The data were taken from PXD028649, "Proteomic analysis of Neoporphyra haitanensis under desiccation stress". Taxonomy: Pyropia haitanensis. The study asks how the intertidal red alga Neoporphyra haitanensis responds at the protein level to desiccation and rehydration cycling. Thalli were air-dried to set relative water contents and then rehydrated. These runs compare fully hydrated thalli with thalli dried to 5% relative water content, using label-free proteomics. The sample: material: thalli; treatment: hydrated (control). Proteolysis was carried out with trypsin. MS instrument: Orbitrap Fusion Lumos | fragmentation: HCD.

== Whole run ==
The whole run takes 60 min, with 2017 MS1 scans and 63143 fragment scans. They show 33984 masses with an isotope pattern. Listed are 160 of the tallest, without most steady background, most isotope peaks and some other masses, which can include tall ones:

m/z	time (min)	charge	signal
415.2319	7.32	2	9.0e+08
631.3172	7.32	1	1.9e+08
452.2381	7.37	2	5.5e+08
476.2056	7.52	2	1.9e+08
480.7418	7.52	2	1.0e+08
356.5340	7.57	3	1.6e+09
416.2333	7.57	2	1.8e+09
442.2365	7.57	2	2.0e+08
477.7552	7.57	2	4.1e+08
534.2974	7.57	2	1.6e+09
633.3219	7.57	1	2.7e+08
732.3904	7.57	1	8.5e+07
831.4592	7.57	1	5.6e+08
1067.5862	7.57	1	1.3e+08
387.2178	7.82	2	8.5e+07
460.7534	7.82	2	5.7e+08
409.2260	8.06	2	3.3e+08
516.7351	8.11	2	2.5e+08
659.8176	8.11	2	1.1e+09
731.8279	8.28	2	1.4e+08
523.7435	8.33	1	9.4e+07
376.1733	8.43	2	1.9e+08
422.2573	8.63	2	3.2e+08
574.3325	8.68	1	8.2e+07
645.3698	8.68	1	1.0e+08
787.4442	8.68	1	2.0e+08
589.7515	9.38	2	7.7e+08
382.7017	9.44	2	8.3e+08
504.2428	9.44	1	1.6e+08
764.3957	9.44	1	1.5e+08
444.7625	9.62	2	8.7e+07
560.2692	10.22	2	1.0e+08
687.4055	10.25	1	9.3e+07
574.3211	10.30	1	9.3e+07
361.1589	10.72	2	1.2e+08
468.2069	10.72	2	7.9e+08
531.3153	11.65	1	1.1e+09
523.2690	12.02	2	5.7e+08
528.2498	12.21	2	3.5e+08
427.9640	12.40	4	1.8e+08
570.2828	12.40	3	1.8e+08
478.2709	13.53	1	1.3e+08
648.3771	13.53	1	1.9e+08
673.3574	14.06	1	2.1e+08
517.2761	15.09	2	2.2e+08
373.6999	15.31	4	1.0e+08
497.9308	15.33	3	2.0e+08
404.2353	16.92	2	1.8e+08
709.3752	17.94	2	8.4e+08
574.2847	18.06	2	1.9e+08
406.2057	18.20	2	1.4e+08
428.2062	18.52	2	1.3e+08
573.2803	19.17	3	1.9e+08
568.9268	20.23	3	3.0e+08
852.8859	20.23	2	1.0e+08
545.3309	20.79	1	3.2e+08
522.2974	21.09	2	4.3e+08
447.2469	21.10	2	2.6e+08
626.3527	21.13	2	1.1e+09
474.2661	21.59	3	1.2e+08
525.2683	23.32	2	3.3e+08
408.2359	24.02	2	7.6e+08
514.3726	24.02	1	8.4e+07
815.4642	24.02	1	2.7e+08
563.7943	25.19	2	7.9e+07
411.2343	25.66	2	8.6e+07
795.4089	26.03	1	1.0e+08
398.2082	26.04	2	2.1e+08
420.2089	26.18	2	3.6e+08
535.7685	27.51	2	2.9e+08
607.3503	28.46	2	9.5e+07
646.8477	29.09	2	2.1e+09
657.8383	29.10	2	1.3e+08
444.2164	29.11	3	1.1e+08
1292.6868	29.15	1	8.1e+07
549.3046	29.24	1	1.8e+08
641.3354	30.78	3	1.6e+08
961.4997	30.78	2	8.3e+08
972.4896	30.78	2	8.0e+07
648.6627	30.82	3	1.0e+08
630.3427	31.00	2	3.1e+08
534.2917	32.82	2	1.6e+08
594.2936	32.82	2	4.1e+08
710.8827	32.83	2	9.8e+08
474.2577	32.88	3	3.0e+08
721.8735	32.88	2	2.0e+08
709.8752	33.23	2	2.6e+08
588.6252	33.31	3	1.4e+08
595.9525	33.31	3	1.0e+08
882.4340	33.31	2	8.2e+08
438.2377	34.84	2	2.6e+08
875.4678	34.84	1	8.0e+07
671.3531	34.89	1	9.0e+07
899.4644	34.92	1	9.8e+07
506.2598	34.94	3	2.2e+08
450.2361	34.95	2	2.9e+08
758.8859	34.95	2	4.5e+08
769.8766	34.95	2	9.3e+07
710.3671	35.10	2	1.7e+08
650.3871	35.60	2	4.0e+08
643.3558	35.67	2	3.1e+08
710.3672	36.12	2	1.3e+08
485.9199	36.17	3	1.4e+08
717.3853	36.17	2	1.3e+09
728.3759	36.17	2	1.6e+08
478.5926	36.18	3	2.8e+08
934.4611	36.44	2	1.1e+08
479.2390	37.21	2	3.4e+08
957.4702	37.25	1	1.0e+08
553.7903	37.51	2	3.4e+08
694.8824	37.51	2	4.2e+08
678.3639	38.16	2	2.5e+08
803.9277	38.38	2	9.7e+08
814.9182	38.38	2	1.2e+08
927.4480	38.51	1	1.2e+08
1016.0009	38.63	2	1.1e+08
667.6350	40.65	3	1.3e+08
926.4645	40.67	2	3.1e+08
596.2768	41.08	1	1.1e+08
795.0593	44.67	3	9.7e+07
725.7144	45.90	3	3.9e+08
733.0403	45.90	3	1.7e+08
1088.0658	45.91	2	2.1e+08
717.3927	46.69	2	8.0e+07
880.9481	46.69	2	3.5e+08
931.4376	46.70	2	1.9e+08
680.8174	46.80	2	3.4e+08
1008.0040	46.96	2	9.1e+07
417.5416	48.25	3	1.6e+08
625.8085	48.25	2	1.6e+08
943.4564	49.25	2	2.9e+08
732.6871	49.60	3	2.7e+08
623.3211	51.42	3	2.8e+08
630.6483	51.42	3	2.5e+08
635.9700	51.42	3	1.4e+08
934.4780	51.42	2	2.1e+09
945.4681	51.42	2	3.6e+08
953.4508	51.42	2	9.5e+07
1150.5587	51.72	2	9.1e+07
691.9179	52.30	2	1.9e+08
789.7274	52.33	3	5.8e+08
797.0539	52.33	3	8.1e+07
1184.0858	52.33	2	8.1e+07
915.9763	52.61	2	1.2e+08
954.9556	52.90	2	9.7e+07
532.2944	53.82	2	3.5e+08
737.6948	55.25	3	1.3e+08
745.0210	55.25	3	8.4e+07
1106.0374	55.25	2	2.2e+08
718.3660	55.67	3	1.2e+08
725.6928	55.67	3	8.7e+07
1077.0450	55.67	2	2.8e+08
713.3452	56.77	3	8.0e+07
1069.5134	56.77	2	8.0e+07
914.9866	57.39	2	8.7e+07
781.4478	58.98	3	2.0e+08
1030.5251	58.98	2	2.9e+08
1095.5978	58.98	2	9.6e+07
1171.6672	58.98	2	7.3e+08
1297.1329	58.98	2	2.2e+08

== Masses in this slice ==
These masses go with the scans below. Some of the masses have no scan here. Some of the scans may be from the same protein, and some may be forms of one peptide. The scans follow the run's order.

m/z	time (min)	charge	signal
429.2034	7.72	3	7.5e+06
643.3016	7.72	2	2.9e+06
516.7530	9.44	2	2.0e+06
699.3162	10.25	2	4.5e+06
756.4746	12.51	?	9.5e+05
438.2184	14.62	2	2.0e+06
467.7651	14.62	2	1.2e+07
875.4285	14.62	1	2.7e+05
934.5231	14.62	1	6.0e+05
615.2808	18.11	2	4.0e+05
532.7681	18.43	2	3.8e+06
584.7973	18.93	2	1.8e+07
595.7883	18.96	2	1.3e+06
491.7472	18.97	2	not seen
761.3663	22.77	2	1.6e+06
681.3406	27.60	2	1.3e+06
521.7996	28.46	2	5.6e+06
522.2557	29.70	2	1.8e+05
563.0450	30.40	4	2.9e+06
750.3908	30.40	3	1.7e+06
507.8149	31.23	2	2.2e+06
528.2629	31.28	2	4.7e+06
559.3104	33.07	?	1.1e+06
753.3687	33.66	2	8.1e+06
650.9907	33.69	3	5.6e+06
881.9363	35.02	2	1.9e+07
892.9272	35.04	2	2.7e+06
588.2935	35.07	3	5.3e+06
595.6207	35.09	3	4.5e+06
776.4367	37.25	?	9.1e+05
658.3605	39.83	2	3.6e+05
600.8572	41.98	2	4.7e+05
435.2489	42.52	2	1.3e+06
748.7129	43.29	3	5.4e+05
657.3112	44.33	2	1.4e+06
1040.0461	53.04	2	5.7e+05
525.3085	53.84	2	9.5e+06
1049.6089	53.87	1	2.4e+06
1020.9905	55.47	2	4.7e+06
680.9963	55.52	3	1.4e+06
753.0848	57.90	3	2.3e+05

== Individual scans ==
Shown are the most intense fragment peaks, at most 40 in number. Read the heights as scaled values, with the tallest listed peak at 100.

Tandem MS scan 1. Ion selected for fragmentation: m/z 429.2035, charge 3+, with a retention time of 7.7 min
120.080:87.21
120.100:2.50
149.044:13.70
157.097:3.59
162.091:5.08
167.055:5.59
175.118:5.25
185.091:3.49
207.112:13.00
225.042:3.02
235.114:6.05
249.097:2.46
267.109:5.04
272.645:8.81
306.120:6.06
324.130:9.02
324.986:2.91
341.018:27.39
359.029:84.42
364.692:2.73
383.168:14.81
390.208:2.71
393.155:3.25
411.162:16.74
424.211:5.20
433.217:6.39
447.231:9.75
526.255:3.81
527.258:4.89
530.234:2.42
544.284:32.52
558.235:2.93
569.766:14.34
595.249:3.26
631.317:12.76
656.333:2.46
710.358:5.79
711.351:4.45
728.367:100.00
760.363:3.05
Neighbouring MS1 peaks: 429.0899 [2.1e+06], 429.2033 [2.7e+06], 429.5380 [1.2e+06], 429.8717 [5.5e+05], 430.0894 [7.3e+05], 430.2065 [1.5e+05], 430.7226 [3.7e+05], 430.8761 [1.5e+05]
Proposed peptide: FSGEHPSPGGSAR, 0.99
Annotated peaks: 175.118 (y1), 390.208 (y4), 447.231 (y5), 544.284 (y6), 272.645 (y6²⁺), 631.317 (y7), 728.367 (y8), 364.692 (y8²⁺), 433.217 (y9²⁺), 526.255 (y11²⁺), 569.766 (y12²⁺), 558.235 (b5), 527.258 (y6-NH3), 710.358 (y8-H2O), 711.351 (y8-NH3), 424.211 (y9-H2O²⁺), 207.112 (a2), 530.234 (a5), 157.097 (internal PS-CO), 185.091 (internal PS), 249.097 (internal EH-H2O), 267.109 (internal EH), 306.120 (internal GEH-H2O), 324.130 (internal GEH), 411.162 (internal SGEH), 120.080 (F immonium)

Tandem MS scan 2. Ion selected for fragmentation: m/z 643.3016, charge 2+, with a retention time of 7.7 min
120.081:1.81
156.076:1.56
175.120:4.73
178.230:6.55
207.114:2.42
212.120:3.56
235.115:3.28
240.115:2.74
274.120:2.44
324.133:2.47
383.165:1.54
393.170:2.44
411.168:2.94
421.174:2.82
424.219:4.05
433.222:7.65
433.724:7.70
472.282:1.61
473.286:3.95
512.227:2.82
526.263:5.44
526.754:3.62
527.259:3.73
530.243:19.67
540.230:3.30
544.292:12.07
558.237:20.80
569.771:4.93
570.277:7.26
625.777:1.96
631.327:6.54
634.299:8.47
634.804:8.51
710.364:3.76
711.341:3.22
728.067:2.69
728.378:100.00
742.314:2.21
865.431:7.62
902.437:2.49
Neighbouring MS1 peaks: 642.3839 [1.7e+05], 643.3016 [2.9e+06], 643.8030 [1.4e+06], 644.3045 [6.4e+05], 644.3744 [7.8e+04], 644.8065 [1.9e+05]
Same neutral mass as scan 1, in a different charge state and at about the same time. Shared peaks include scan 1's b5, y1, y6, y7, y8, y9²⁺, y11²⁺ and y12²⁺.
Proposed peptide: FSGEHPSPGGSAR, 0.99
Annotated peaks: 175.120 (y1), 544.292 (y6), 631.327 (y7), 728.378 (y8), 865.431 (y9), 433.222 (y9²⁺), 526.263 (y11²⁺), 569.771 (y12²⁺), 235.115 (b2), 421.174 (b4), 558.237 (b5), 742.314 (b7), 527.259 (y6-NH3), 710.364 (y8-H2O), 711.341 (y8-NH3), 424.219 (y9-H2O²⁺), 274.120 (b3-H2O), 540.230 (b5-H2O), 207.114 (a2), 530.243 (a5), 634.299 (precursor-H2O²⁺), 634.804 (precursor-NH3²⁺), 324.133 (internal GEH), 411.168 (internal SGEH), 120.081 (F immonium), 433.724 (y9²⁺+i)

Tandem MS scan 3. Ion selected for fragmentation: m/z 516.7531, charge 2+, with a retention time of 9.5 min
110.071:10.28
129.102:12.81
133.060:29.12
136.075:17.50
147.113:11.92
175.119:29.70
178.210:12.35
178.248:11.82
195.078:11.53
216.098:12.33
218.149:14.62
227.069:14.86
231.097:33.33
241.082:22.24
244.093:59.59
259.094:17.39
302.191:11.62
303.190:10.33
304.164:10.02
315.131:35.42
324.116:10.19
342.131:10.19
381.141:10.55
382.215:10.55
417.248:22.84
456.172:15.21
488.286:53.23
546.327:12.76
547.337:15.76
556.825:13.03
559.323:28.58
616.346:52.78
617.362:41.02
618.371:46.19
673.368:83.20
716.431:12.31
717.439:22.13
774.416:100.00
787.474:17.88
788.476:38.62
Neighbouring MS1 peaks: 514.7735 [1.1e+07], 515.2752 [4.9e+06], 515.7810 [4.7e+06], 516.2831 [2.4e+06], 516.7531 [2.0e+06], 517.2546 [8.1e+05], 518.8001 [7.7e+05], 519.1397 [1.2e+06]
Proposed peptide: EETGGAALER, 0.99
Annotated peaks: 175.119 (y1), 304.164 (y2), 417.248 (y3), 488.286 (y4), 559.323 (y5), 616.346 (y6), 673.368 (y7), 774.416 (y8), 259.094 (b2), 241.082 (b2-H2O), 342.131 (b3-H2O), 456.172 (b5-H2O), 231.097 (a2), 216.098 (internal TGG)

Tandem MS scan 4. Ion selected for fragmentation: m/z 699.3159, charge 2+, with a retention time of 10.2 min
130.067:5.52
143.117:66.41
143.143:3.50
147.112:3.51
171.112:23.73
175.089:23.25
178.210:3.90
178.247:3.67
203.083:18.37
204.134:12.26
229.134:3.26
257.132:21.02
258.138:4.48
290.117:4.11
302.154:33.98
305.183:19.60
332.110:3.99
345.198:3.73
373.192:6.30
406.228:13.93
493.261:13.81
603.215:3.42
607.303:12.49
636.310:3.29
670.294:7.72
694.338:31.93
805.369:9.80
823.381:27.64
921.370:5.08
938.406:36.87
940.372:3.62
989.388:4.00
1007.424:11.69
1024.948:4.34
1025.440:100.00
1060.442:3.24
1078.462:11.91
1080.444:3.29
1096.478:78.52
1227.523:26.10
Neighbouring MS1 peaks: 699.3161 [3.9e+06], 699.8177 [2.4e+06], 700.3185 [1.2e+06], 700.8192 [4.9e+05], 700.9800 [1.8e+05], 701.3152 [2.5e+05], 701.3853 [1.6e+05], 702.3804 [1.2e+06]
Proposed peptide: GIMASDESNSTTGK, 0.99
Annotated peaks: 147.112 (y1), 204.134 (y2), 305.183 (y3), 406.228 (y4), 493.261 (y5), 607.303 (y6), 694.338 (y7), 823.381 (y8), 938.406 (y9), 1025.440 (y10), 1096.478 (y11), 1227.523 (y12), 171.112 (b2), 302.154 (b3), 373.192 (b4), 805.369 (y8-H2O), 921.370 (y9-NH3), 1007.424 (y10-H2O), 1078.462 (y11-H2O), 143.117 (a2), 345.198 (a4), 175.089 (internal MA-CO), 203.083 (internal MA), 290.117 (internal MAS), 332.110 (internal SDE)

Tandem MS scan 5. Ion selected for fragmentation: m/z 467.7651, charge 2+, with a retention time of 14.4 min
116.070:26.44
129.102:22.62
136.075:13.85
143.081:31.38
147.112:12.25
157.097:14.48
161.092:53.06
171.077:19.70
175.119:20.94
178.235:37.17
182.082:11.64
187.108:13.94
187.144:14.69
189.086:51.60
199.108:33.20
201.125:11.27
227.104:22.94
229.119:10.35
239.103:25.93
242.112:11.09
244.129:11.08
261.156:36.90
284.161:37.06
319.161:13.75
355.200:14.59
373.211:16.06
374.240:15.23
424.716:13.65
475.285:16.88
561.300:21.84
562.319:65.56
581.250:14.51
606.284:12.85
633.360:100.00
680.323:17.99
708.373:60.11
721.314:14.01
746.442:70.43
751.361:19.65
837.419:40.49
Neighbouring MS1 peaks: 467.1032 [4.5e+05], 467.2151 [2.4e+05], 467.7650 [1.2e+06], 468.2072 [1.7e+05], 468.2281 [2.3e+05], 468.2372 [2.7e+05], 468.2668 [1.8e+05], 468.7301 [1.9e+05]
Proposed peptide: STLASTLNK, 0.99
Annotated peaks: 147.112 (y1), 261.156 (y2), 374.240 (y3), 475.285 (y4), 562.319 (y5), 633.360 (y6), 746.442 (y7), 189.086 (b2), 373.211 (b4), 129.102 (y1-H2O), 244.129 (y2-NH3), 171.077 (b2-H2O), 284.161 (b3-H2O), 355.200 (b4-H2O), 161.092 (a2)

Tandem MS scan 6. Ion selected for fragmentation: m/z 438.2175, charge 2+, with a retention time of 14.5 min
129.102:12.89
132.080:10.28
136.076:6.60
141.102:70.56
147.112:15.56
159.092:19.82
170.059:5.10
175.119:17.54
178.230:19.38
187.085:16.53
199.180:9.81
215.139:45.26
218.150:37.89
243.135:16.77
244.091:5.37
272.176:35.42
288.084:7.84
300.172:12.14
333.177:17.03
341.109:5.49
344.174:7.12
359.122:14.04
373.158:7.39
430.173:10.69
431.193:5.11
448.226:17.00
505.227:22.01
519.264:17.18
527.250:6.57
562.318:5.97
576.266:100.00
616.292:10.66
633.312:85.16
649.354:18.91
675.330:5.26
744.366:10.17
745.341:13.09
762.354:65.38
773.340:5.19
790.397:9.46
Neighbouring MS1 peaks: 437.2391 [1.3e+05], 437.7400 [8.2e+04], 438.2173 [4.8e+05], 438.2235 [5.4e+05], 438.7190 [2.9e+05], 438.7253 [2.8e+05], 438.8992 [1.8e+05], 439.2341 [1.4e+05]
Proposed peptide: LWAGDDAK, 0.99
Annotated peaks: 147.112 (y1), 218.150 (y2), 333.177 (y3), 505.227 (y5), 576.266 (y6), 762.354 (y7), 300.172 (b2), 129.102 (y1-H2O), 373.158 (y7-NH3²⁺), 272.176 (a2), 244.091 (internal AGD), 288.084 (internal GDD), 359.122 (internal AGDD), 430.173 (internal WAGD), 159.092 (W immonium)

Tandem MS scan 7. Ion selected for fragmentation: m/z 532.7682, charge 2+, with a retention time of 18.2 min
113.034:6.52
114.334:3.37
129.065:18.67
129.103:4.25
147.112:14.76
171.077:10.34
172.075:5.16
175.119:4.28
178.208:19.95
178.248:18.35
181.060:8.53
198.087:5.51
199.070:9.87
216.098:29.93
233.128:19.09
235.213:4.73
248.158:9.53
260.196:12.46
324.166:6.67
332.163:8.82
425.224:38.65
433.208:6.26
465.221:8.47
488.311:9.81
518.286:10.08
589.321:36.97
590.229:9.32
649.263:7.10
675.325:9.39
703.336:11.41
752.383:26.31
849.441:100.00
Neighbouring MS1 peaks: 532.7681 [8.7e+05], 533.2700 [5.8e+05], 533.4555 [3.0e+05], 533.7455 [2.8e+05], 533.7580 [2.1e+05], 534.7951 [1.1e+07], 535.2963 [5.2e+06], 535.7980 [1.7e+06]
Proposed peptide: TNPYAEELK, 0.98
Annotated peaks: 147.112 (y1), 260.196 (y2), 518.286 (y4), 589.321 (y5), 752.383 (y6), 849.441 (y7), 425.224 (y7²⁺), 216.098 (b2), 129.103 (y1-H2O), 198.087 (b2-H2O), 199.070 (b2-NH3), 332.163 (internal PYA), 703.336 (internal PYAEEL)

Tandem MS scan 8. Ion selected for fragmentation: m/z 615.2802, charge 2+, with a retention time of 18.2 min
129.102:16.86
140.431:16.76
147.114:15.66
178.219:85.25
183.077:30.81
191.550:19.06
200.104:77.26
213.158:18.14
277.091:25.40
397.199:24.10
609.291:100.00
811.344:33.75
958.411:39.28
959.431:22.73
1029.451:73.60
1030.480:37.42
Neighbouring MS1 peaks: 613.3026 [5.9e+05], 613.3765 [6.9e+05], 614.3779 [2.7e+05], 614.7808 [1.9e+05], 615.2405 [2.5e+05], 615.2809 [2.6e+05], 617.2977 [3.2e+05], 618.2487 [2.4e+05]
Proposed peptide: AQAFSDPDSYK via the M+1 peak, 0.99
Annotated peaks: 147.114 (y1), 609.291 (y5), 811.344 (y7), 958.411 (y8), 1029.451 (y9), 200.104 (b2), 129.102 (y1-H2O), 183.077 (b2-NH3)

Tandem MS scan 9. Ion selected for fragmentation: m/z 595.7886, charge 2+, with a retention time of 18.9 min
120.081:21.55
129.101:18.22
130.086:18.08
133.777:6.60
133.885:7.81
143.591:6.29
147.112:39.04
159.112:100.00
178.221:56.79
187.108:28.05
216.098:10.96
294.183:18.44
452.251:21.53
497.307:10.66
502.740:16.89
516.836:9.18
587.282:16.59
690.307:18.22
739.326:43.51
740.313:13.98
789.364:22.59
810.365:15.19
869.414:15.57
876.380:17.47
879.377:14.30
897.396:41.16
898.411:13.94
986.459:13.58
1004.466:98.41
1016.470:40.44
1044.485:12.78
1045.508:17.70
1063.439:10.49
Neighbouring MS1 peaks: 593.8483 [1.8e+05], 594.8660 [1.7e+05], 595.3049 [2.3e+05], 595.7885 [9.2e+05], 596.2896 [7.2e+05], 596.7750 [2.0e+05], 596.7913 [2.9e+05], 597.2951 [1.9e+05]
Proposed peptide: SVSQVTDASFK + a sodium ion in place of a proton (+21.982 Da) (site open), 0.90
Annotated peaks: 147.112 (y1), 294.183 (y2), 452.251 (y4), 690.307 (y6), 789.364 (y7), 1004.466 (y9), 502.740 (y9²⁺), 187.108 (b2), 739.326 (b7), 810.365 (b8), 897.396 (b9), 129.101 (y1-H2O), 130.086 (y1-NH3), 986.459 (y9-H2O), 879.377 (b9-H2O), 159.112 (a2), 587.282 (precursor-NH3²⁺), 216.098 (internal SQ), 120.081 (F immonium)

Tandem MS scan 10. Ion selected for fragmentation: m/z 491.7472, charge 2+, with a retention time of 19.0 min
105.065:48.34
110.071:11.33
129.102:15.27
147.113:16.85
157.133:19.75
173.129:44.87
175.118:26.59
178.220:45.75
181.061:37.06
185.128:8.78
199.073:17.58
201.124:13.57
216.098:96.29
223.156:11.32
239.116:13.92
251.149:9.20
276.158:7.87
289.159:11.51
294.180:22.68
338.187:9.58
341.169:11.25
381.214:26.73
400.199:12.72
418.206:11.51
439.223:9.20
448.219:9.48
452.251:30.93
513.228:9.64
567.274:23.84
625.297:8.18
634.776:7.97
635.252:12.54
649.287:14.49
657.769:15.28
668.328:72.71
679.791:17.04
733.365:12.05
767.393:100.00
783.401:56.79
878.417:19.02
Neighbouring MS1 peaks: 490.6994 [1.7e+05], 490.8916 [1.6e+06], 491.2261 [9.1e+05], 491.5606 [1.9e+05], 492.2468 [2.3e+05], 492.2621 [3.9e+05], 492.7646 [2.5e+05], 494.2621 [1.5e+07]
Against scan 9, the neutral mass is about 208.08 Da lighter. The peaks in common include scan 9's y1, y2 and y4.
Proposed peptide: SQVTDASFK, 0.99
Annotated peaks: 147.113 (y1), 294.180 (y2), 381.214 (y3), 452.251 (y4), 567.274 (y5), 668.328 (y6), 767.393 (y7), 216.098 (b2), 129.102 (y1-H2O), 878.417 (y8-NH3), 439.223 (y8-H2O²⁺), 199.073 (b2-NH3), 513.228 (b5-H2O), 173.129 (internal VT-CO), 201.124 (internal VT)

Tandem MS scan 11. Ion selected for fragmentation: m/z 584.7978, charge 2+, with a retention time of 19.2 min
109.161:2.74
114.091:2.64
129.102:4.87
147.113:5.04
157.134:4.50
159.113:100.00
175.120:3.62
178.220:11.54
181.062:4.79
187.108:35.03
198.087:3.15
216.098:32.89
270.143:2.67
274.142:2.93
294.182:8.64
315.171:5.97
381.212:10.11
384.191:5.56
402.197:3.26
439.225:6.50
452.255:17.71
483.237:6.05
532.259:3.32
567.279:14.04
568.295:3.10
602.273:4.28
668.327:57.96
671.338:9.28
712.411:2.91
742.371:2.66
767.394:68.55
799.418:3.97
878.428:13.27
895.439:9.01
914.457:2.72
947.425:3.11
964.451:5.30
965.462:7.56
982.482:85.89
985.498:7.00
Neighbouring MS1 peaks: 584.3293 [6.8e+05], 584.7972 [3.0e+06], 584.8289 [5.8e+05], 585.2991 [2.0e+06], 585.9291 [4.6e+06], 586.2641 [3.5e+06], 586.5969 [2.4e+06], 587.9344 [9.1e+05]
Compared with scan 9, this peptide measures about 21.98 Da lighter. The peaks in common include scan 9's b2, y1, y2 and y4. Moved by the same mass: that scan's y6 to 668.327, y7 to 767.394, y9 to 982.482.
Proposed peptide: SVSQVTDASFK, 0.99
Annotated peaks: 147.113 (y1), 294.182 (y2), 381.212 (y3), 452.255 (y4), 567.279 (y5), 668.327 (y6), 767.394 (y7), 895.439 (y8), 982.482 (y9), 187.108 (b2), 274.142 (b3), 402.197 (b4), 129.102 (y1-H2O), 878.428 (y8-NH3), 439.225 (y8-H2O²⁺), 965.462 (y9-NH3), 483.237 (y9-NH3²⁺), 384.191 (b4-H2O), 159.113 (a2), 198.087 (internal SQ-H2O), 216.098 (internal SQ)

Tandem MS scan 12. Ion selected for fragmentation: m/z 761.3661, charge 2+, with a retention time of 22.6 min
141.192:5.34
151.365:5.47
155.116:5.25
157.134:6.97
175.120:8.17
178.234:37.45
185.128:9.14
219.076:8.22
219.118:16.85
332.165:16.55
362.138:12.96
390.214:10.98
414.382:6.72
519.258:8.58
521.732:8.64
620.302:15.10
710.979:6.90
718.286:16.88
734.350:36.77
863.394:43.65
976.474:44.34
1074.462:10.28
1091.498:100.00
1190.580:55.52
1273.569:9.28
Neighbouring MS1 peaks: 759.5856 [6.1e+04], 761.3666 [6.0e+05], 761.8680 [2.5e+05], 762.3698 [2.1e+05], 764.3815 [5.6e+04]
Proposed peptide: LAM(+15.99)VDLENTETNR, 0.99
Annotated peaks: 175.120 (y1), 390.214 (y3), 519.258 (y4), 620.302 (y5), 734.350 (y6), 863.394 (y7), 976.474 (y8), 1091.498 (y9), 1190.580 (y10), 185.128 (b2), 332.165 (b3), 1074.462 (y9-NH3), 157.134 (a2), 362.138 (internal M(+15.99)VD)

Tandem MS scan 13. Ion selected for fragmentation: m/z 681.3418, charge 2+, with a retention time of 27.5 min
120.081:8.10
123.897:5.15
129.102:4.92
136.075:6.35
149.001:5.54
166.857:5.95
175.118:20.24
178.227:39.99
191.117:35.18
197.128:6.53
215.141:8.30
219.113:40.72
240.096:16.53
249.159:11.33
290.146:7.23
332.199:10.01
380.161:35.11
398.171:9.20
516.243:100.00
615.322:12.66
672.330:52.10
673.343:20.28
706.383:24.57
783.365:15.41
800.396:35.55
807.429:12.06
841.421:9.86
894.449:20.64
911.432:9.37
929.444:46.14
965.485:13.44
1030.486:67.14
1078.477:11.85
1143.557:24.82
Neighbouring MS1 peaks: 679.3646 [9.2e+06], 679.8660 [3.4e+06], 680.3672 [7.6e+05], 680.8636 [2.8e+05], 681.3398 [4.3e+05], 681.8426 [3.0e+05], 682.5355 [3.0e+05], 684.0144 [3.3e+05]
Proposed peptide: AFLTEQGVPEDR, 0.99
Annotated peaks: 175.118 (y1), 290.146 (y2), 516.243 (y4), 615.322 (y5), 672.330 (y6), 800.396 (y7), 929.444 (y8), 1030.486 (y9), 1143.557 (y10), 219.113 (b2), 332.199 (b3), 783.365 (y7-NH3), 911.432 (y8-H2O), 191.117 (a2), 197.128 (internal VP), 215.141 (internal LT), 120.081 (F immonium)

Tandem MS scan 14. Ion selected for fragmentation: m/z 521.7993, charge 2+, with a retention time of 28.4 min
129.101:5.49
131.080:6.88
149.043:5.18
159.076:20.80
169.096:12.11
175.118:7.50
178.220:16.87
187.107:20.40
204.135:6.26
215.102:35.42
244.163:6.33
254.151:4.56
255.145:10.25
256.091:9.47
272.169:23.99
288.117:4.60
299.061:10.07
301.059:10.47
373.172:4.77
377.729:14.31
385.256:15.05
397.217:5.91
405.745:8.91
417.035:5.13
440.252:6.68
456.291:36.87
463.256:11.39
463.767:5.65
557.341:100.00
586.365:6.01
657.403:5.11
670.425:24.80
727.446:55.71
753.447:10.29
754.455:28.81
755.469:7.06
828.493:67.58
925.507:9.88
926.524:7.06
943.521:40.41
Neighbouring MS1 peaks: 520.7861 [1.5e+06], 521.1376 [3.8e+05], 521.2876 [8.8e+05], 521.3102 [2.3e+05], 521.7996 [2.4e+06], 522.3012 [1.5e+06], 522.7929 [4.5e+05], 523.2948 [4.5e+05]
Proposed peptide: VDTGLTALPR, 0.99
Annotated peaks: 175.118 (y1), 272.169 (y2), 385.256 (y3), 456.291 (y4), 557.341 (y5), 670.425 (y6), 727.446 (y7), 828.493 (y8), 943.521 (y9), 215.102 (b2), 373.172 (b4), 255.145 (y2-NH3), 405.745 (y8-H2O²⁺), 925.507 (y9-H2O), 463.256 (y9-H2O²⁺), 187.107 (a2), 131.080 (internal TG-CO), 159.076 (internal TG)

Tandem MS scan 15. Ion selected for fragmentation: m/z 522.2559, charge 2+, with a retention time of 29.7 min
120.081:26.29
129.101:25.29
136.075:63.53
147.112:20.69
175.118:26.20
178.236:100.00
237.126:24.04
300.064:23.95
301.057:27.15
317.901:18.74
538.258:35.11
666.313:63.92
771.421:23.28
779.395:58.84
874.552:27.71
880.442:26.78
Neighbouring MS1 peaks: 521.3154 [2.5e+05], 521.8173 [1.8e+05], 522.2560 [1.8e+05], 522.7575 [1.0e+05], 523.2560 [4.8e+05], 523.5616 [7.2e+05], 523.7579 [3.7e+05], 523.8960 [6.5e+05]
Proposed peptide: YTIQTMMR, 0.99
Annotated peaks: 175.118 (y1), 538.258 (y4), 666.313 (y5), 779.395 (y6), 880.442 (y7), 237.126 (a2), 136.075 (Y immonium)

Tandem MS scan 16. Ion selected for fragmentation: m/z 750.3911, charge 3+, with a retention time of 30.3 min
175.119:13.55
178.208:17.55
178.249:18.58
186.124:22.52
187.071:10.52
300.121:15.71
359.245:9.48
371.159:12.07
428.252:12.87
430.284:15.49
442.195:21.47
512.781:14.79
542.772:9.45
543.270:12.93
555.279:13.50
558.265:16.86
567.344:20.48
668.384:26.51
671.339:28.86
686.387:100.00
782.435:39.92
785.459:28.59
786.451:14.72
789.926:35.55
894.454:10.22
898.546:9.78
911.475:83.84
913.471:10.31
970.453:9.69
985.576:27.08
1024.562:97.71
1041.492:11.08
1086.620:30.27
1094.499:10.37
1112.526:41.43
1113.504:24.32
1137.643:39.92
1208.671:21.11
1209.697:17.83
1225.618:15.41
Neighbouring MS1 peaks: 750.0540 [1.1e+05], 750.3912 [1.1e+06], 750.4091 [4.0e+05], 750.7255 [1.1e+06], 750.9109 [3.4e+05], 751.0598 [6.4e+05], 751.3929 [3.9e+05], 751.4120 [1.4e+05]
Proposed peptide: IGKEDGAPSDAAILENTHALAR, 0.99
Annotated peaks: 175.119 (y1), 359.245 (y3), 430.284 (y4), 567.344 (y5), 668.384 (y6), 782.435 (y7), 911.475 (y8), 1024.562 (y9), 512.781 (y9²⁺), 1137.643 (y10), 1208.671 (y11), 789.926 (y15²⁺), 428.252 (b4), 543.270 (b5), 671.339 (b7), 970.453 (b10), 1041.492 (b11), 1112.526 (b12), 1225.618 (b13), 894.454 (y8-NH3), 1094.499 (b12-H2O), 186.124 (internal GK), 187.071 (internal DA), 300.121 (internal PSD), 371.159 (internal APSD), 442.195 (internal PSDAA), 555.279 (internal PSDAAI)
Apparently also in the isolation window: GDIQTSLVPSAGGGLK, 2+, precursor 750.41. Ions: 686.387 (y8), 785.459 (y9), 898.546 (y10), 985.576 (y11), 1086.620 (y12)

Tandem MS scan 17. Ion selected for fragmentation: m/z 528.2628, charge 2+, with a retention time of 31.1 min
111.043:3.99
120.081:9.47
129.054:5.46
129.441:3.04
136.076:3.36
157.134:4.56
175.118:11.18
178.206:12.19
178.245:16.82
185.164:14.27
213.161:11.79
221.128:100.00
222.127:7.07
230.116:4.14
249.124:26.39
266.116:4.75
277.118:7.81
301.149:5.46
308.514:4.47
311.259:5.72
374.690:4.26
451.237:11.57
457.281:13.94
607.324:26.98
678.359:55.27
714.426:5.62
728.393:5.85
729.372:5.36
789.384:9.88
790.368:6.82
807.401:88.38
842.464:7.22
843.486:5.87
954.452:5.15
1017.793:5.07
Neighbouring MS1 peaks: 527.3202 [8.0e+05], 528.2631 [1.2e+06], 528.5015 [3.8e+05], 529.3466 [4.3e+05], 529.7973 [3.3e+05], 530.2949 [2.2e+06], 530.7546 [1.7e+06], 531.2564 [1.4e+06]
Proposed peptide: TFEAGVFER, 0.99
Annotated peaks: 175.118 (y1), 451.237 (y3), 607.324 (y5), 678.359 (y6), 807.401 (y7), 954.452 (y8), 249.124 (b2), 789.384 (y7-H2O), 790.368 (y7-NH3), 221.128 (a2), 277.118 (internal FE), 120.081 (F immonium)

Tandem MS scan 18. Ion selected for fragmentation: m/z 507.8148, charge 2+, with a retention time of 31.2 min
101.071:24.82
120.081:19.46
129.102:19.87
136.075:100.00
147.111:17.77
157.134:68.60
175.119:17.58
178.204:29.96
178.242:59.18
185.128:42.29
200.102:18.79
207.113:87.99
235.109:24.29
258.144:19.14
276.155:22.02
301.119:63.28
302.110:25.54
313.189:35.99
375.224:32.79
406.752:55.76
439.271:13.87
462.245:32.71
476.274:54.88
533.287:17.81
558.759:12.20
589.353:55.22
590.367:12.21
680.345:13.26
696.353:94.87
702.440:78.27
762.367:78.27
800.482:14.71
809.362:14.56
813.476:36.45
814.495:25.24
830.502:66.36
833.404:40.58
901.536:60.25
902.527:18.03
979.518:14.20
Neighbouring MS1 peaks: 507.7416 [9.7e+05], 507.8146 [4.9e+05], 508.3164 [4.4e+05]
Proposed peptide: LAQLLTVEK, 0.99
Annotated peaks: 147.111 (y1), 276.155 (y2), 375.224 (y3), 476.274 (y4), 589.353 (y5), 702.440 (y6), 830.502 (y7), 901.536 (y8), 185.128 (b2), 313.189 (b3), 129.102 (y1-H2O), 258.144 (y2-H2O), 813.476 (y7-NH3), 406.752 (y7-H2O²⁺), 157.134 (a2), 200.102 (internal AQ), 101.071 (Q immonium)

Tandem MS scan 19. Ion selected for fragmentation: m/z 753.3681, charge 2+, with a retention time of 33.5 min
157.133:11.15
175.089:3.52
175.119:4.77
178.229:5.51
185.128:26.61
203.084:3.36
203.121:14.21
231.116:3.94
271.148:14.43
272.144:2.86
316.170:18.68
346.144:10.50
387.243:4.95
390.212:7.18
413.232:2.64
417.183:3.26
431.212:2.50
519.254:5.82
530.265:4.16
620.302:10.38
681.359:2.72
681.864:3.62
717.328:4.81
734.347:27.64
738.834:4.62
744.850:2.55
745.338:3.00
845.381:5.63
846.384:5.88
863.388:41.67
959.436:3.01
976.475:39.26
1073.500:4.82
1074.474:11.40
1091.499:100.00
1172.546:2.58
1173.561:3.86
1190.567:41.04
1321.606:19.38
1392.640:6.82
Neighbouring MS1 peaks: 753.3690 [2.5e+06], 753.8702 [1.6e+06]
Compared with scan 12, the neutral mass is about 16.00 Da lighter. The peaks in common include that scan's y3, y4, y5, y6, y7, y8, y9 and y10. Moved by the same mass: scan 12's b3 to 316.170.
Proposed peptide: LAMVDLENTETNR, 0.99
Annotated peaks: 175.119 (y1), 390.212 (y3), 519.254 (y4), 620.302 (y5), 734.347 (y6), 863.388 (y7), 976.475 (y8), 1091.499 (y9), 1190.567 (y10), 1321.606 (y11), 1392.640 (y12), 185.128 (b2), 316.170 (b3), 530.265 (b5), 845.381 (y7-H2O), 959.436 (y8-NH3), 1074.474 (y9-NH3), 1172.546 (y10-H2O), 157.133 (a2), 744.850 (precursor-NH3²⁺), 175.089 (internal AM-CO), 203.084 (internal AM), 203.121 (internal MV-CO), 231.116 (internal MV), 346.144 (internal MVD), 417.183 (internal AMVD), 846.384 (y7-H2O+i)

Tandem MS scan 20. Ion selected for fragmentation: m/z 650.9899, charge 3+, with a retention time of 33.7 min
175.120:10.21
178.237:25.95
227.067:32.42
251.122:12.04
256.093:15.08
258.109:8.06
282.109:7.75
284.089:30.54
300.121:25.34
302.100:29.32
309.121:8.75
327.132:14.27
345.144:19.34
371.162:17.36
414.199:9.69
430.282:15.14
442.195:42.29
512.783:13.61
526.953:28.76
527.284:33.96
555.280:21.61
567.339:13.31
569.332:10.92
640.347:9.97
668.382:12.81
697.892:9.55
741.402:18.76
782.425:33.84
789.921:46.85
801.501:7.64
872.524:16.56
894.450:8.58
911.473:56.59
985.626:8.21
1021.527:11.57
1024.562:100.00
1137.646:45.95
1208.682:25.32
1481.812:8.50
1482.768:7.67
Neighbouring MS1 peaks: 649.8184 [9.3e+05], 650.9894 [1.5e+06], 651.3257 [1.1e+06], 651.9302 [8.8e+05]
Compared with scan 16, the neutral mass is about 298.20 Da lighter. The peaks in common include scan 16's y6, y7, y8, y9, y9²⁺, y10, y11 and y15²⁺.
Proposed peptide: EDGAPSDAAILENTHALAR, 0.99
Annotated peaks: 175.120 (y1), 430.282 (y4), 567.339 (y5), 668.382 (y6), 782.425 (y7), 911.473 (y8), 1024.562 (y9), 512.783 (y9²⁺), 1137.646 (y10), 569.332 (y10²⁺), 1208.682 (y11), 741.402 (y14²⁺), 789.921 (y15²⁺), 302.100 (b3), 894.450 (y8-NH3), 227.067 (b2-H2O), 284.089 (b3-H2O), 258.109 (internal DAA), 282.109 (internal PSD-H2O), 300.121 (internal PSD), 327.132 (internal ENT-H2O), 345.144 (internal ENT), 442.195 (internal PSDAA), 555.280 (internal PSDAAI)

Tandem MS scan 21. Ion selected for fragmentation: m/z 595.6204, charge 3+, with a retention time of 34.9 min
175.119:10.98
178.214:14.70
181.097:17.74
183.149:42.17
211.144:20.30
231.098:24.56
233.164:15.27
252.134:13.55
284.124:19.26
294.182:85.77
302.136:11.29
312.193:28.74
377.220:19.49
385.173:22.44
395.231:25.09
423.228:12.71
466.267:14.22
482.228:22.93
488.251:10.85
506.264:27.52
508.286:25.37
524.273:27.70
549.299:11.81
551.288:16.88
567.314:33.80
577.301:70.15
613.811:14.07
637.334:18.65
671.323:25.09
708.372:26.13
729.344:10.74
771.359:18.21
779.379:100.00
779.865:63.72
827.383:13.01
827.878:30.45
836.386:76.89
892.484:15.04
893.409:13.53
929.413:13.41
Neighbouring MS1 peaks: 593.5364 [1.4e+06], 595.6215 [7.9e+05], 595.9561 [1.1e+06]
Proposed peptide: INTDDNPTIAAEYGIR plus a sodium ion in place of a proton (+21.982 Da), site not determined, 0.40
Annotated peaks: 175.119 (y1), 508.286 (y4), 637.334 (y5), 708.372 (y6), 892.484 (y8), 671.323 (y12²⁺), 836.386 (y15²⁺), 827.383 (y15-H2O²⁺), 827.878 (y15-NH3²⁺), 294.182 (internal PTI-H2O), 312.193 (internal PTI)

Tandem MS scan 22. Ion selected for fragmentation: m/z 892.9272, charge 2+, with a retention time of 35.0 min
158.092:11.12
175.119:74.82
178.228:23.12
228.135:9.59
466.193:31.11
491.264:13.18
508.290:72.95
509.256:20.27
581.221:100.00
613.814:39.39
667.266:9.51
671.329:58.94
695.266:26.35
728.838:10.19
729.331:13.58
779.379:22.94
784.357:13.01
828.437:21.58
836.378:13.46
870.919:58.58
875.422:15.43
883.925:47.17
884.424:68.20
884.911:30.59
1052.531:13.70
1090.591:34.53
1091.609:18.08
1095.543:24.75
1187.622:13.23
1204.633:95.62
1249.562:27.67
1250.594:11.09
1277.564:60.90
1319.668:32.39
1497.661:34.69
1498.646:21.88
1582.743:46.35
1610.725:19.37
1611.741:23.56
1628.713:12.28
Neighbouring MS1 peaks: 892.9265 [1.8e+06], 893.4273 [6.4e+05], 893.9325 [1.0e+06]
Proposed peptide: INTDDNPTIAAEYGIR, carrying a sodium ion in place of a proton (+21.982 Da) at an undetermined site, 0.90
Annotated peaks: 175.119 (y1), 508.290 (y4), 1090.591 (y10), 1204.633 (y11), 1319.668 (y12), 728.838 (y13²⁺), 836.378 (y15²⁺), 228.135 (b2), 466.193 (b4), 581.221 (b5), 695.266 (b6), 1277.564 (b12), 1497.661 (b14), 1610.725 (b15), 158.092 (y1-NH3), 491.264 (y4-NH3), 1187.622 (y11-NH3), 667.266 (a6), 1582.743 (a15), 883.925 (precursor-H2O²⁺), 884.424 (precursor-NH3²⁺), 1611.741 (b15+i)

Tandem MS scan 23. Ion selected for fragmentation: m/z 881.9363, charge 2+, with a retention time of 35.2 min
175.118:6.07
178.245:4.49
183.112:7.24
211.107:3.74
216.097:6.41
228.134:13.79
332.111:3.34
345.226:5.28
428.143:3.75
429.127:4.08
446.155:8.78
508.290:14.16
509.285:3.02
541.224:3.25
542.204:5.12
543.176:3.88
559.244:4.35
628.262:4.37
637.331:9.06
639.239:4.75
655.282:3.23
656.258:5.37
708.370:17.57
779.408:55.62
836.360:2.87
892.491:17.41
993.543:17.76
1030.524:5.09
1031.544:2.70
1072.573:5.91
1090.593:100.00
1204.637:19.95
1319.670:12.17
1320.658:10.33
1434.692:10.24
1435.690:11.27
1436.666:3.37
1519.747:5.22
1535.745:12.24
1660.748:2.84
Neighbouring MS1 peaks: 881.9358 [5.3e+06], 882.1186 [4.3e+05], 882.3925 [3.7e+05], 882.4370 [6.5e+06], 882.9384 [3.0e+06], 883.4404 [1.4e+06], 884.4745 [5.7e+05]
Compared with scan 22, the neutral mass is about 21.98 Da lighter. Recurring here: that scan's b2, y1, y4, y10, y11 and y12. Shifted by that mass: that scan's b5 to 559.244.
Proposed peptide: INTDDNPTIAAEYGIR, 0.99
Annotated peaks: 175.118 (y1), 345.226 (y3), 508.290 (y4), 637.331 (y5), 708.370 (y6), 779.408 (y7), 892.491 (y8), 993.543 (y9), 1090.593 (y10), 1204.637 (y11), 1319.670 (y12), 1434.692 (y13), 1535.745 (y14), 228.134 (b2), 559.244 (b5), 1072.573 (y10-H2O), 211.107 (b2-NH3), 541.224 (b5-H2O), 542.204 (b5-NH3), 656.258 (b6-NH3), 216.097 (internal NT), 332.111 (internal TDD), 446.155 (internal NTDD), 1435.690 (y13+i)

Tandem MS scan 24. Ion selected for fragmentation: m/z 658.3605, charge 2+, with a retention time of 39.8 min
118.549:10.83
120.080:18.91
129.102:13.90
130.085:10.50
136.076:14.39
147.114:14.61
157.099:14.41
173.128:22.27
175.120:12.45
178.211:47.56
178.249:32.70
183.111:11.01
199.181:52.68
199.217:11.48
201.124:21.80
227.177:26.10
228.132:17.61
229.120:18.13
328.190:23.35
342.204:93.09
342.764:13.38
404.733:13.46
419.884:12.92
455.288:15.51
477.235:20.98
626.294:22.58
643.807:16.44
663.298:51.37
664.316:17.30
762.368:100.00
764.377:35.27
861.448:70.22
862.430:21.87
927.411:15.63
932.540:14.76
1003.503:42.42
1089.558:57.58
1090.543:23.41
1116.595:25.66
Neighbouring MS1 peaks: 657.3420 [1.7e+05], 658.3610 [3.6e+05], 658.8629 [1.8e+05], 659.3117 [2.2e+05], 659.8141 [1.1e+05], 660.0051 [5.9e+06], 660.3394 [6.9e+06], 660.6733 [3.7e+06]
Proposed peptide: LLDLVVADDQSK, 0.99
Annotated peaks: 147.114 (y1), 477.235 (y4), 663.298 (y6), 762.368 (y7), 861.448 (y8), 1089.558 (y10), 227.177 (b2), 342.204 (b3), 455.288 (b4), 129.102 (y1-H2O), 130.085 (y1-NH3), 199.181 (a2), 201.124 (internal LD-CO), 229.120 (internal LD), 328.190 (internal DLV)

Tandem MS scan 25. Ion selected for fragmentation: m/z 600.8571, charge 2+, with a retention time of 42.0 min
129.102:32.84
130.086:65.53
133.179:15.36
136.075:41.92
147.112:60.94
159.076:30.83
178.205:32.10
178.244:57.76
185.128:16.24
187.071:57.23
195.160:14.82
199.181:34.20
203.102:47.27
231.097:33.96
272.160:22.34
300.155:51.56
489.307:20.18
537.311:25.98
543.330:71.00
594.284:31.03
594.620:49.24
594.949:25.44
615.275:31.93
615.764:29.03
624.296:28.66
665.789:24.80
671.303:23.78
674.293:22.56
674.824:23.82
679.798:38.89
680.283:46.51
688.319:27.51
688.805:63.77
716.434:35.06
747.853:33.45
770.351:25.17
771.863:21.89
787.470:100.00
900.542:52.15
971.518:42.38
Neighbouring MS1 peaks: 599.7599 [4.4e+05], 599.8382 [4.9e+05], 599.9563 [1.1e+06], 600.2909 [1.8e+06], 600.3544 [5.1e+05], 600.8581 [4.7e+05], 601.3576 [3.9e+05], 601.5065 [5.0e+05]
Proposed peptide: GELIANLGTIAK via the M+1 peak, 0.99
Annotated peaks: 147.112 (y1), 489.307 (y5), 716.434 (y7), 787.470 (y8), 900.542 (y9), 187.071 (b2), 300.155 (b3), 129.102 (y1-H2O), 130.086 (y1-NH3), 159.076 (a2), 272.160 (a3)

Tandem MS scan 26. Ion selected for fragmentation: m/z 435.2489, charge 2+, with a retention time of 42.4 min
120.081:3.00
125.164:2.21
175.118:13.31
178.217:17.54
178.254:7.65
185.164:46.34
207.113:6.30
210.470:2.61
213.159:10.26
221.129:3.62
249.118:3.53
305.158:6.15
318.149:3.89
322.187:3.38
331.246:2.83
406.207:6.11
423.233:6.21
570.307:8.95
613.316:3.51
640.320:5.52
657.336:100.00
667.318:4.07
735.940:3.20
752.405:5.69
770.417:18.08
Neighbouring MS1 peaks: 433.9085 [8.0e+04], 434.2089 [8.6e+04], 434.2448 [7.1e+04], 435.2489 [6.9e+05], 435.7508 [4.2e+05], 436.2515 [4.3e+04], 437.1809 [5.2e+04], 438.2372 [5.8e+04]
Proposed peptide: VLSFTFR, 0.99
Annotated peaks: 175.118 (y1), 322.187 (y2), 423.233 (y3), 570.307 (y4), 657.336 (y5), 770.417 (y6), 213.159 (b2), 305.158 (y2-NH3), 406.207 (y3-NH3), 752.405 (y6-H2O), 185.164 (a2), 120.081 (F immonium)

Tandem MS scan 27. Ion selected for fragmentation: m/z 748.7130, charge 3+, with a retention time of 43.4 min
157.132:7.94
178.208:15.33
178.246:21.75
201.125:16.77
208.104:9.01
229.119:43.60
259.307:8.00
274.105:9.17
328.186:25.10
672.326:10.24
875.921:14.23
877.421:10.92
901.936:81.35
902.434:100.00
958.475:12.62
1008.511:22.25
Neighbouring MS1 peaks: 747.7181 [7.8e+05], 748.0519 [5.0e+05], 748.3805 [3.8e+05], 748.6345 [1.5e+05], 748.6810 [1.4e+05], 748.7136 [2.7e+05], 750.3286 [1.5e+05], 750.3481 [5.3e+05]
Proposed peptide: VEVIPVMSRPTEAADEWTGR via the M+1 peak, 0.60
Annotated peaks: 901.936 (y16²⁺), 958.475 (y17²⁺), 229.119 (b2), 328.186 (b3), 201.125 (a2), 902.434 (y16²⁺+i)

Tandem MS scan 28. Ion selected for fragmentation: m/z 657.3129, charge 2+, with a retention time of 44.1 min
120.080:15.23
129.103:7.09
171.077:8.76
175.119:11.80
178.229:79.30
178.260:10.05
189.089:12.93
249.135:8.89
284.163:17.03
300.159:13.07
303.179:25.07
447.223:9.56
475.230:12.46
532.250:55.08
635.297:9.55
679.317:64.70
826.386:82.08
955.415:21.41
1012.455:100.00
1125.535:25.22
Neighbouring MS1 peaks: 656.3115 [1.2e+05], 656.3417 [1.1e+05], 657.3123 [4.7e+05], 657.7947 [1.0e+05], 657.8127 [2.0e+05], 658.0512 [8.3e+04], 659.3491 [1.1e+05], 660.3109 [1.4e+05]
Proposed peptide: STLGEFFGGDAGR, 0.99
Annotated peaks: 175.119 (y1), 303.179 (y3), 475.230 (y5), 532.250 (y6), 679.317 (y7), 826.386 (y8), 955.415 (y9), 1012.455 (y10), 1125.535 (y11), 189.089 (b2), 635.297 (b6), 171.077 (b2-H2O), 284.163 (b3-H2O), 300.159 (internal LGE), 447.223 (internal LGEF), 120.080 (F immonium)

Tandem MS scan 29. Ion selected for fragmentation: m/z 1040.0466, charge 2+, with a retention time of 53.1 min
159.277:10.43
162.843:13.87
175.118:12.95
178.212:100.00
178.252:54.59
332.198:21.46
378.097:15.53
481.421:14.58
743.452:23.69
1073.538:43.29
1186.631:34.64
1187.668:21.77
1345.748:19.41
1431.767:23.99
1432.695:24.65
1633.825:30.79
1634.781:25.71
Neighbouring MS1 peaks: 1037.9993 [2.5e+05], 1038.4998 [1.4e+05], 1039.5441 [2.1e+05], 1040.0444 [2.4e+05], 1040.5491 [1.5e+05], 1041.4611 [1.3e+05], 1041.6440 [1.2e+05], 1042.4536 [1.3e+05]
Proposed peptide: FLALSDSSALGTGDAAALEIR via the M+1 peak, 0.90
Annotated peaks: 175.118 (y1), 743.452 (y7), 1073.538 (y11), 1186.631 (y12), 1431.767 (y15), 1633.825 (y17), 332.198 (b3)

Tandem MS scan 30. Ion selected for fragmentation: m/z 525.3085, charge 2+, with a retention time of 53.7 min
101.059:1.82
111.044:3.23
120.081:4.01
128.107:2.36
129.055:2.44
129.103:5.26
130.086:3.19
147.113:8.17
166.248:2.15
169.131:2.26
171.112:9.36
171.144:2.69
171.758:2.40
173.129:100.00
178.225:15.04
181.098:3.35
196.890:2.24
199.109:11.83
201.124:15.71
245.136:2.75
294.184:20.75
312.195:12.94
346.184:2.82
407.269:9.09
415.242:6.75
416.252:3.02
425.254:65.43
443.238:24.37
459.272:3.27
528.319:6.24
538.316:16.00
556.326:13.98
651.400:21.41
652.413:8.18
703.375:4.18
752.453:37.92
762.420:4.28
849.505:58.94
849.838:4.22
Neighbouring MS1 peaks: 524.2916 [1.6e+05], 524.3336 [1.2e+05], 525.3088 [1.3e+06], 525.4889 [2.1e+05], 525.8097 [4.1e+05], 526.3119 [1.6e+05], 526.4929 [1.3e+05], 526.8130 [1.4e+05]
Proposed peptide: SIPTLMIFK, 0.99
Annotated peaks: 147.113 (y1), 294.184 (y2), 407.269 (y3), 538.316 (y4), 651.400 (y5), 752.453 (y6), 849.505 (y7), 425.254 (y7²⁺), 201.124 (b2), 129.103 (y1-H2O), 130.086 (y1-NH3), 416.252 (y7-H2O²⁺), 173.129 (a2), 181.098 (internal PT-H2O), 199.109 (internal PT), 245.136 (internal LM), 312.195 (internal IPT), 346.184 (internal TLM), 443.238 (internal PTLM), 459.272 (internal TLMI), 556.326 (internal PTLMI), 120.081 (F immonium)

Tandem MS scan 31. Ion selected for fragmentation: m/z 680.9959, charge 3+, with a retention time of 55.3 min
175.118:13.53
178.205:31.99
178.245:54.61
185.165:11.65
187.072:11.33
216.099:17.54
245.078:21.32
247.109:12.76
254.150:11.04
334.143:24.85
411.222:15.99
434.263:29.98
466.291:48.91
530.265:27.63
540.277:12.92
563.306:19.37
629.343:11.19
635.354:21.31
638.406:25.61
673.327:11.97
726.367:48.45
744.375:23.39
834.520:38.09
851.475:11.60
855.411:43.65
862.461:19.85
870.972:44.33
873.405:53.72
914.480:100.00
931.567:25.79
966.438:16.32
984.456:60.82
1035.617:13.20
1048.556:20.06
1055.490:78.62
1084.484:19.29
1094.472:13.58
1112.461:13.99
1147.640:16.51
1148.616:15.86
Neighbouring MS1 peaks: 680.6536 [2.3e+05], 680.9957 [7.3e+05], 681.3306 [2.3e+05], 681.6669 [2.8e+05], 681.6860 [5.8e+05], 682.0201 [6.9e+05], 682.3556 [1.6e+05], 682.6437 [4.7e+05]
Proposed peptide: M(+15.99)VSPVVDEIAEEYESSIK, 0.99
Annotated peaks: 434.263 (y4), 563.306 (y5), 726.367 (y6), 855.411 (y7), 984.456 (y8), 1055.490 (y9), 247.109 (b2), 334.143 (b3), 530.265 (b5), 873.405 (b8), 966.438 (y8-H2O), 411.222 (internal PVVD)

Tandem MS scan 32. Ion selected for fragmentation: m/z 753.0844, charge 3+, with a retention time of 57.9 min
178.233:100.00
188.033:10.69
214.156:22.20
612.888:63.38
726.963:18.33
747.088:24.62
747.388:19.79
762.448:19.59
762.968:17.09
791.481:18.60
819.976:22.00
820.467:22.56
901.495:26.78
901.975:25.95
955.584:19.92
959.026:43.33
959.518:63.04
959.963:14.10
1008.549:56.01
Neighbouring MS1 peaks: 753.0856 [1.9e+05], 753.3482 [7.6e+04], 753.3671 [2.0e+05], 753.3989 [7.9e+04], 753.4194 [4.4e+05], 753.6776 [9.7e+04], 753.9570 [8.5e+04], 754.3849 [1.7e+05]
Proposed peptide: QLVDYDALDLRPFLPGAVVR, 0.90
Annotated peaks: 955.584 (y9), 612.888 (y11²⁺), 762.448 (y14²⁺), 819.976 (y15²⁺), 901.495 (y16²⁺), 959.026 (y17²⁺), 1008.549 (y18²⁺), 214.156 (a2), 747.088 (precursor-H2O³⁺)

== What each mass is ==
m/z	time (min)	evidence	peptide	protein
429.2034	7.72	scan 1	FSGEHPSPGGSAR	Uncharacterized protein (A0ACC3BYT9)
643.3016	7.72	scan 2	FSGEHPSPGGSAR	Uncharacterized protein (A0ACC3BYT9)
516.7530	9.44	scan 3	EETGGAALER	Heat shock protein 90-1 (W0I5T2)
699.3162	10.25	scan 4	GIMASDESNSTTGK	Uncharacterized protein (A0ACC3BYT9)
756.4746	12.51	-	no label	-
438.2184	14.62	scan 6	LWAGDDAK	Uncharacterized protein (A0ACC3BYT9)
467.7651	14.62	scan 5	STLASTLNK	trxA
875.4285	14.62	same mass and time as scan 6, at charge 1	LWAGDDAK	Uncharacterized protein (A0ACC3BYT9)
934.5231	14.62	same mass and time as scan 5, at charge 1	STLASTLNK	trxA
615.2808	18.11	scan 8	AQAFSDPDSYK via the M+1 peak	Heat shock protein 90-1 (W0I5T2)
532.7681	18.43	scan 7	TNPYAEELK	Uncharacterized protein (A0ACC3BYT9)
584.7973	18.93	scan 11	SVSQVTDASFK	trxA
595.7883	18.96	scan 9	SVSQVTDASFK + a sodium ion in place of a proton (+21.982 Da) (site open)	trxA
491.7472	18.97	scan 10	SQVTDASFK	trxA
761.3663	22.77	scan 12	LAM(+15.99)VDLENTETNR	Uncharacterized protein (A0ACC3BYT9)
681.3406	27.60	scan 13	AFLTEQGVPEDR	Uncharacterized protein (A0ACC3C3Y6)
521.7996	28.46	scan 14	VDTGLTALPR	Uncharacterized protein (A0ACC3BYT9)
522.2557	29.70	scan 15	YTIQTMMR	Uncharacterized protein (A0ACC3BYT9)
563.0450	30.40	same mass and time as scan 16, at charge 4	IGKEDGAPSDAAILENTHALAR	Uncharacterized protein (A0ACC3BYT9)
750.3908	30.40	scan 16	IGKEDGAPSDAAILENTHALAR	Uncharacterized protein (A0ACC3BYT9)
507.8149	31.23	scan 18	LAQLLTVEK	rpl29
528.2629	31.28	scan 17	TFEAGVFER	Uncharacterized protein (A0ACC3BYT9)
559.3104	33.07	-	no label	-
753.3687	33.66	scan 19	LAMVDLENTETNR	Uncharacterized protein (A0ACC3BYT9)
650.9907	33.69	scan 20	EDGAPSDAAILENTHALAR	Uncharacterized protein (A0ACC3BYT9)
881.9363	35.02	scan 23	INTDDNPTIAAEYGIR	trxA
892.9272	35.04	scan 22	INTDDNPTIAAEYGIR with a sodium ion in place of a proton (+21.982 Da); the site is not settled	trxA
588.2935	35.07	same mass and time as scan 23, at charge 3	INTDDNPTIAAEYGIR	trxA
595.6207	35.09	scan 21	INTDDNPTIAAEYGIR and a sodium ion in place of a proton (+21.982 Da), position not fixed by the fragments (only a guess)	trxA, if the peptide is right
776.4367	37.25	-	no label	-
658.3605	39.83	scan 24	LLDLVVADDQSK	Heat shock protein 90-1 (W0I5T2)
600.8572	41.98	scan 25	GELIANLGTIAK via the M+1 peak	Heat shock protein 90-1 (W0I5T2)
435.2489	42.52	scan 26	VLSFTFR	Uncharacterized protein (A0ACC3BYT9)
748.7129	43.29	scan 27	VEVIPVMSRPTEAADEWTGR via the M+1 peak (uncertain)	Uncharacterized protein (A0ACC3C3Y6), if the peptide is right
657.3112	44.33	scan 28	STLGEFFGGDAGR	Caspase-like protein (A0A0Y0ITA6)
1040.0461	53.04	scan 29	FLALSDSSALGTGDAAALEIR via the M+1 peak	Heat shock protein 90-1 (W0I5T2)
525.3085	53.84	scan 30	SIPTLMIFK	trxA
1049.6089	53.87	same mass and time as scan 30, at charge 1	SIPTLMIFK	trxA
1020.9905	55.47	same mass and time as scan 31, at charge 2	M(+15.99)VSPVVDEIAEEYESSIK	trxA
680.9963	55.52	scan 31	M(+15.99)VSPVVDEIAEEYESSIK	trxA
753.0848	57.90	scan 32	QLVDYDALDLRPFLPGAVVR	Uncharacterized protein (A0ACC3CJS3)

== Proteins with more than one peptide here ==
- Scans 1, 2, 4, 6, 7, 12, 14, 15, 16, 17, 19, 20 and 26: 11 peptides of Uncharacterized protein (I4F81_005438, A0ACC3BYT9, Pyropia yezoensis). These scans cover residues 50-67, 79-92, 94-106, 158-167, 203-224, 260-266, 303-310, 366-373 and 396-408 of its 416 residues.
- Scans 3, 8, 24, 25 and 29: 5 peptides of Heat shock protein 90-1 (W0I5T2, Pyropia haitanensis). These scans cover residues 32-52, 74-85, 150-159, 658-668 and 689-700 of its 809 residues.
- Scans 5, 9, 10, 11, 22, 23, 30 and 31: 6 peptides of Thioredoxin (trxA, P50254, Pyropia yezoensis). These scans cover residues 2-12, 36-53, 57-81 and 96-104 of its 107 residues. Scan 21 may belong here too.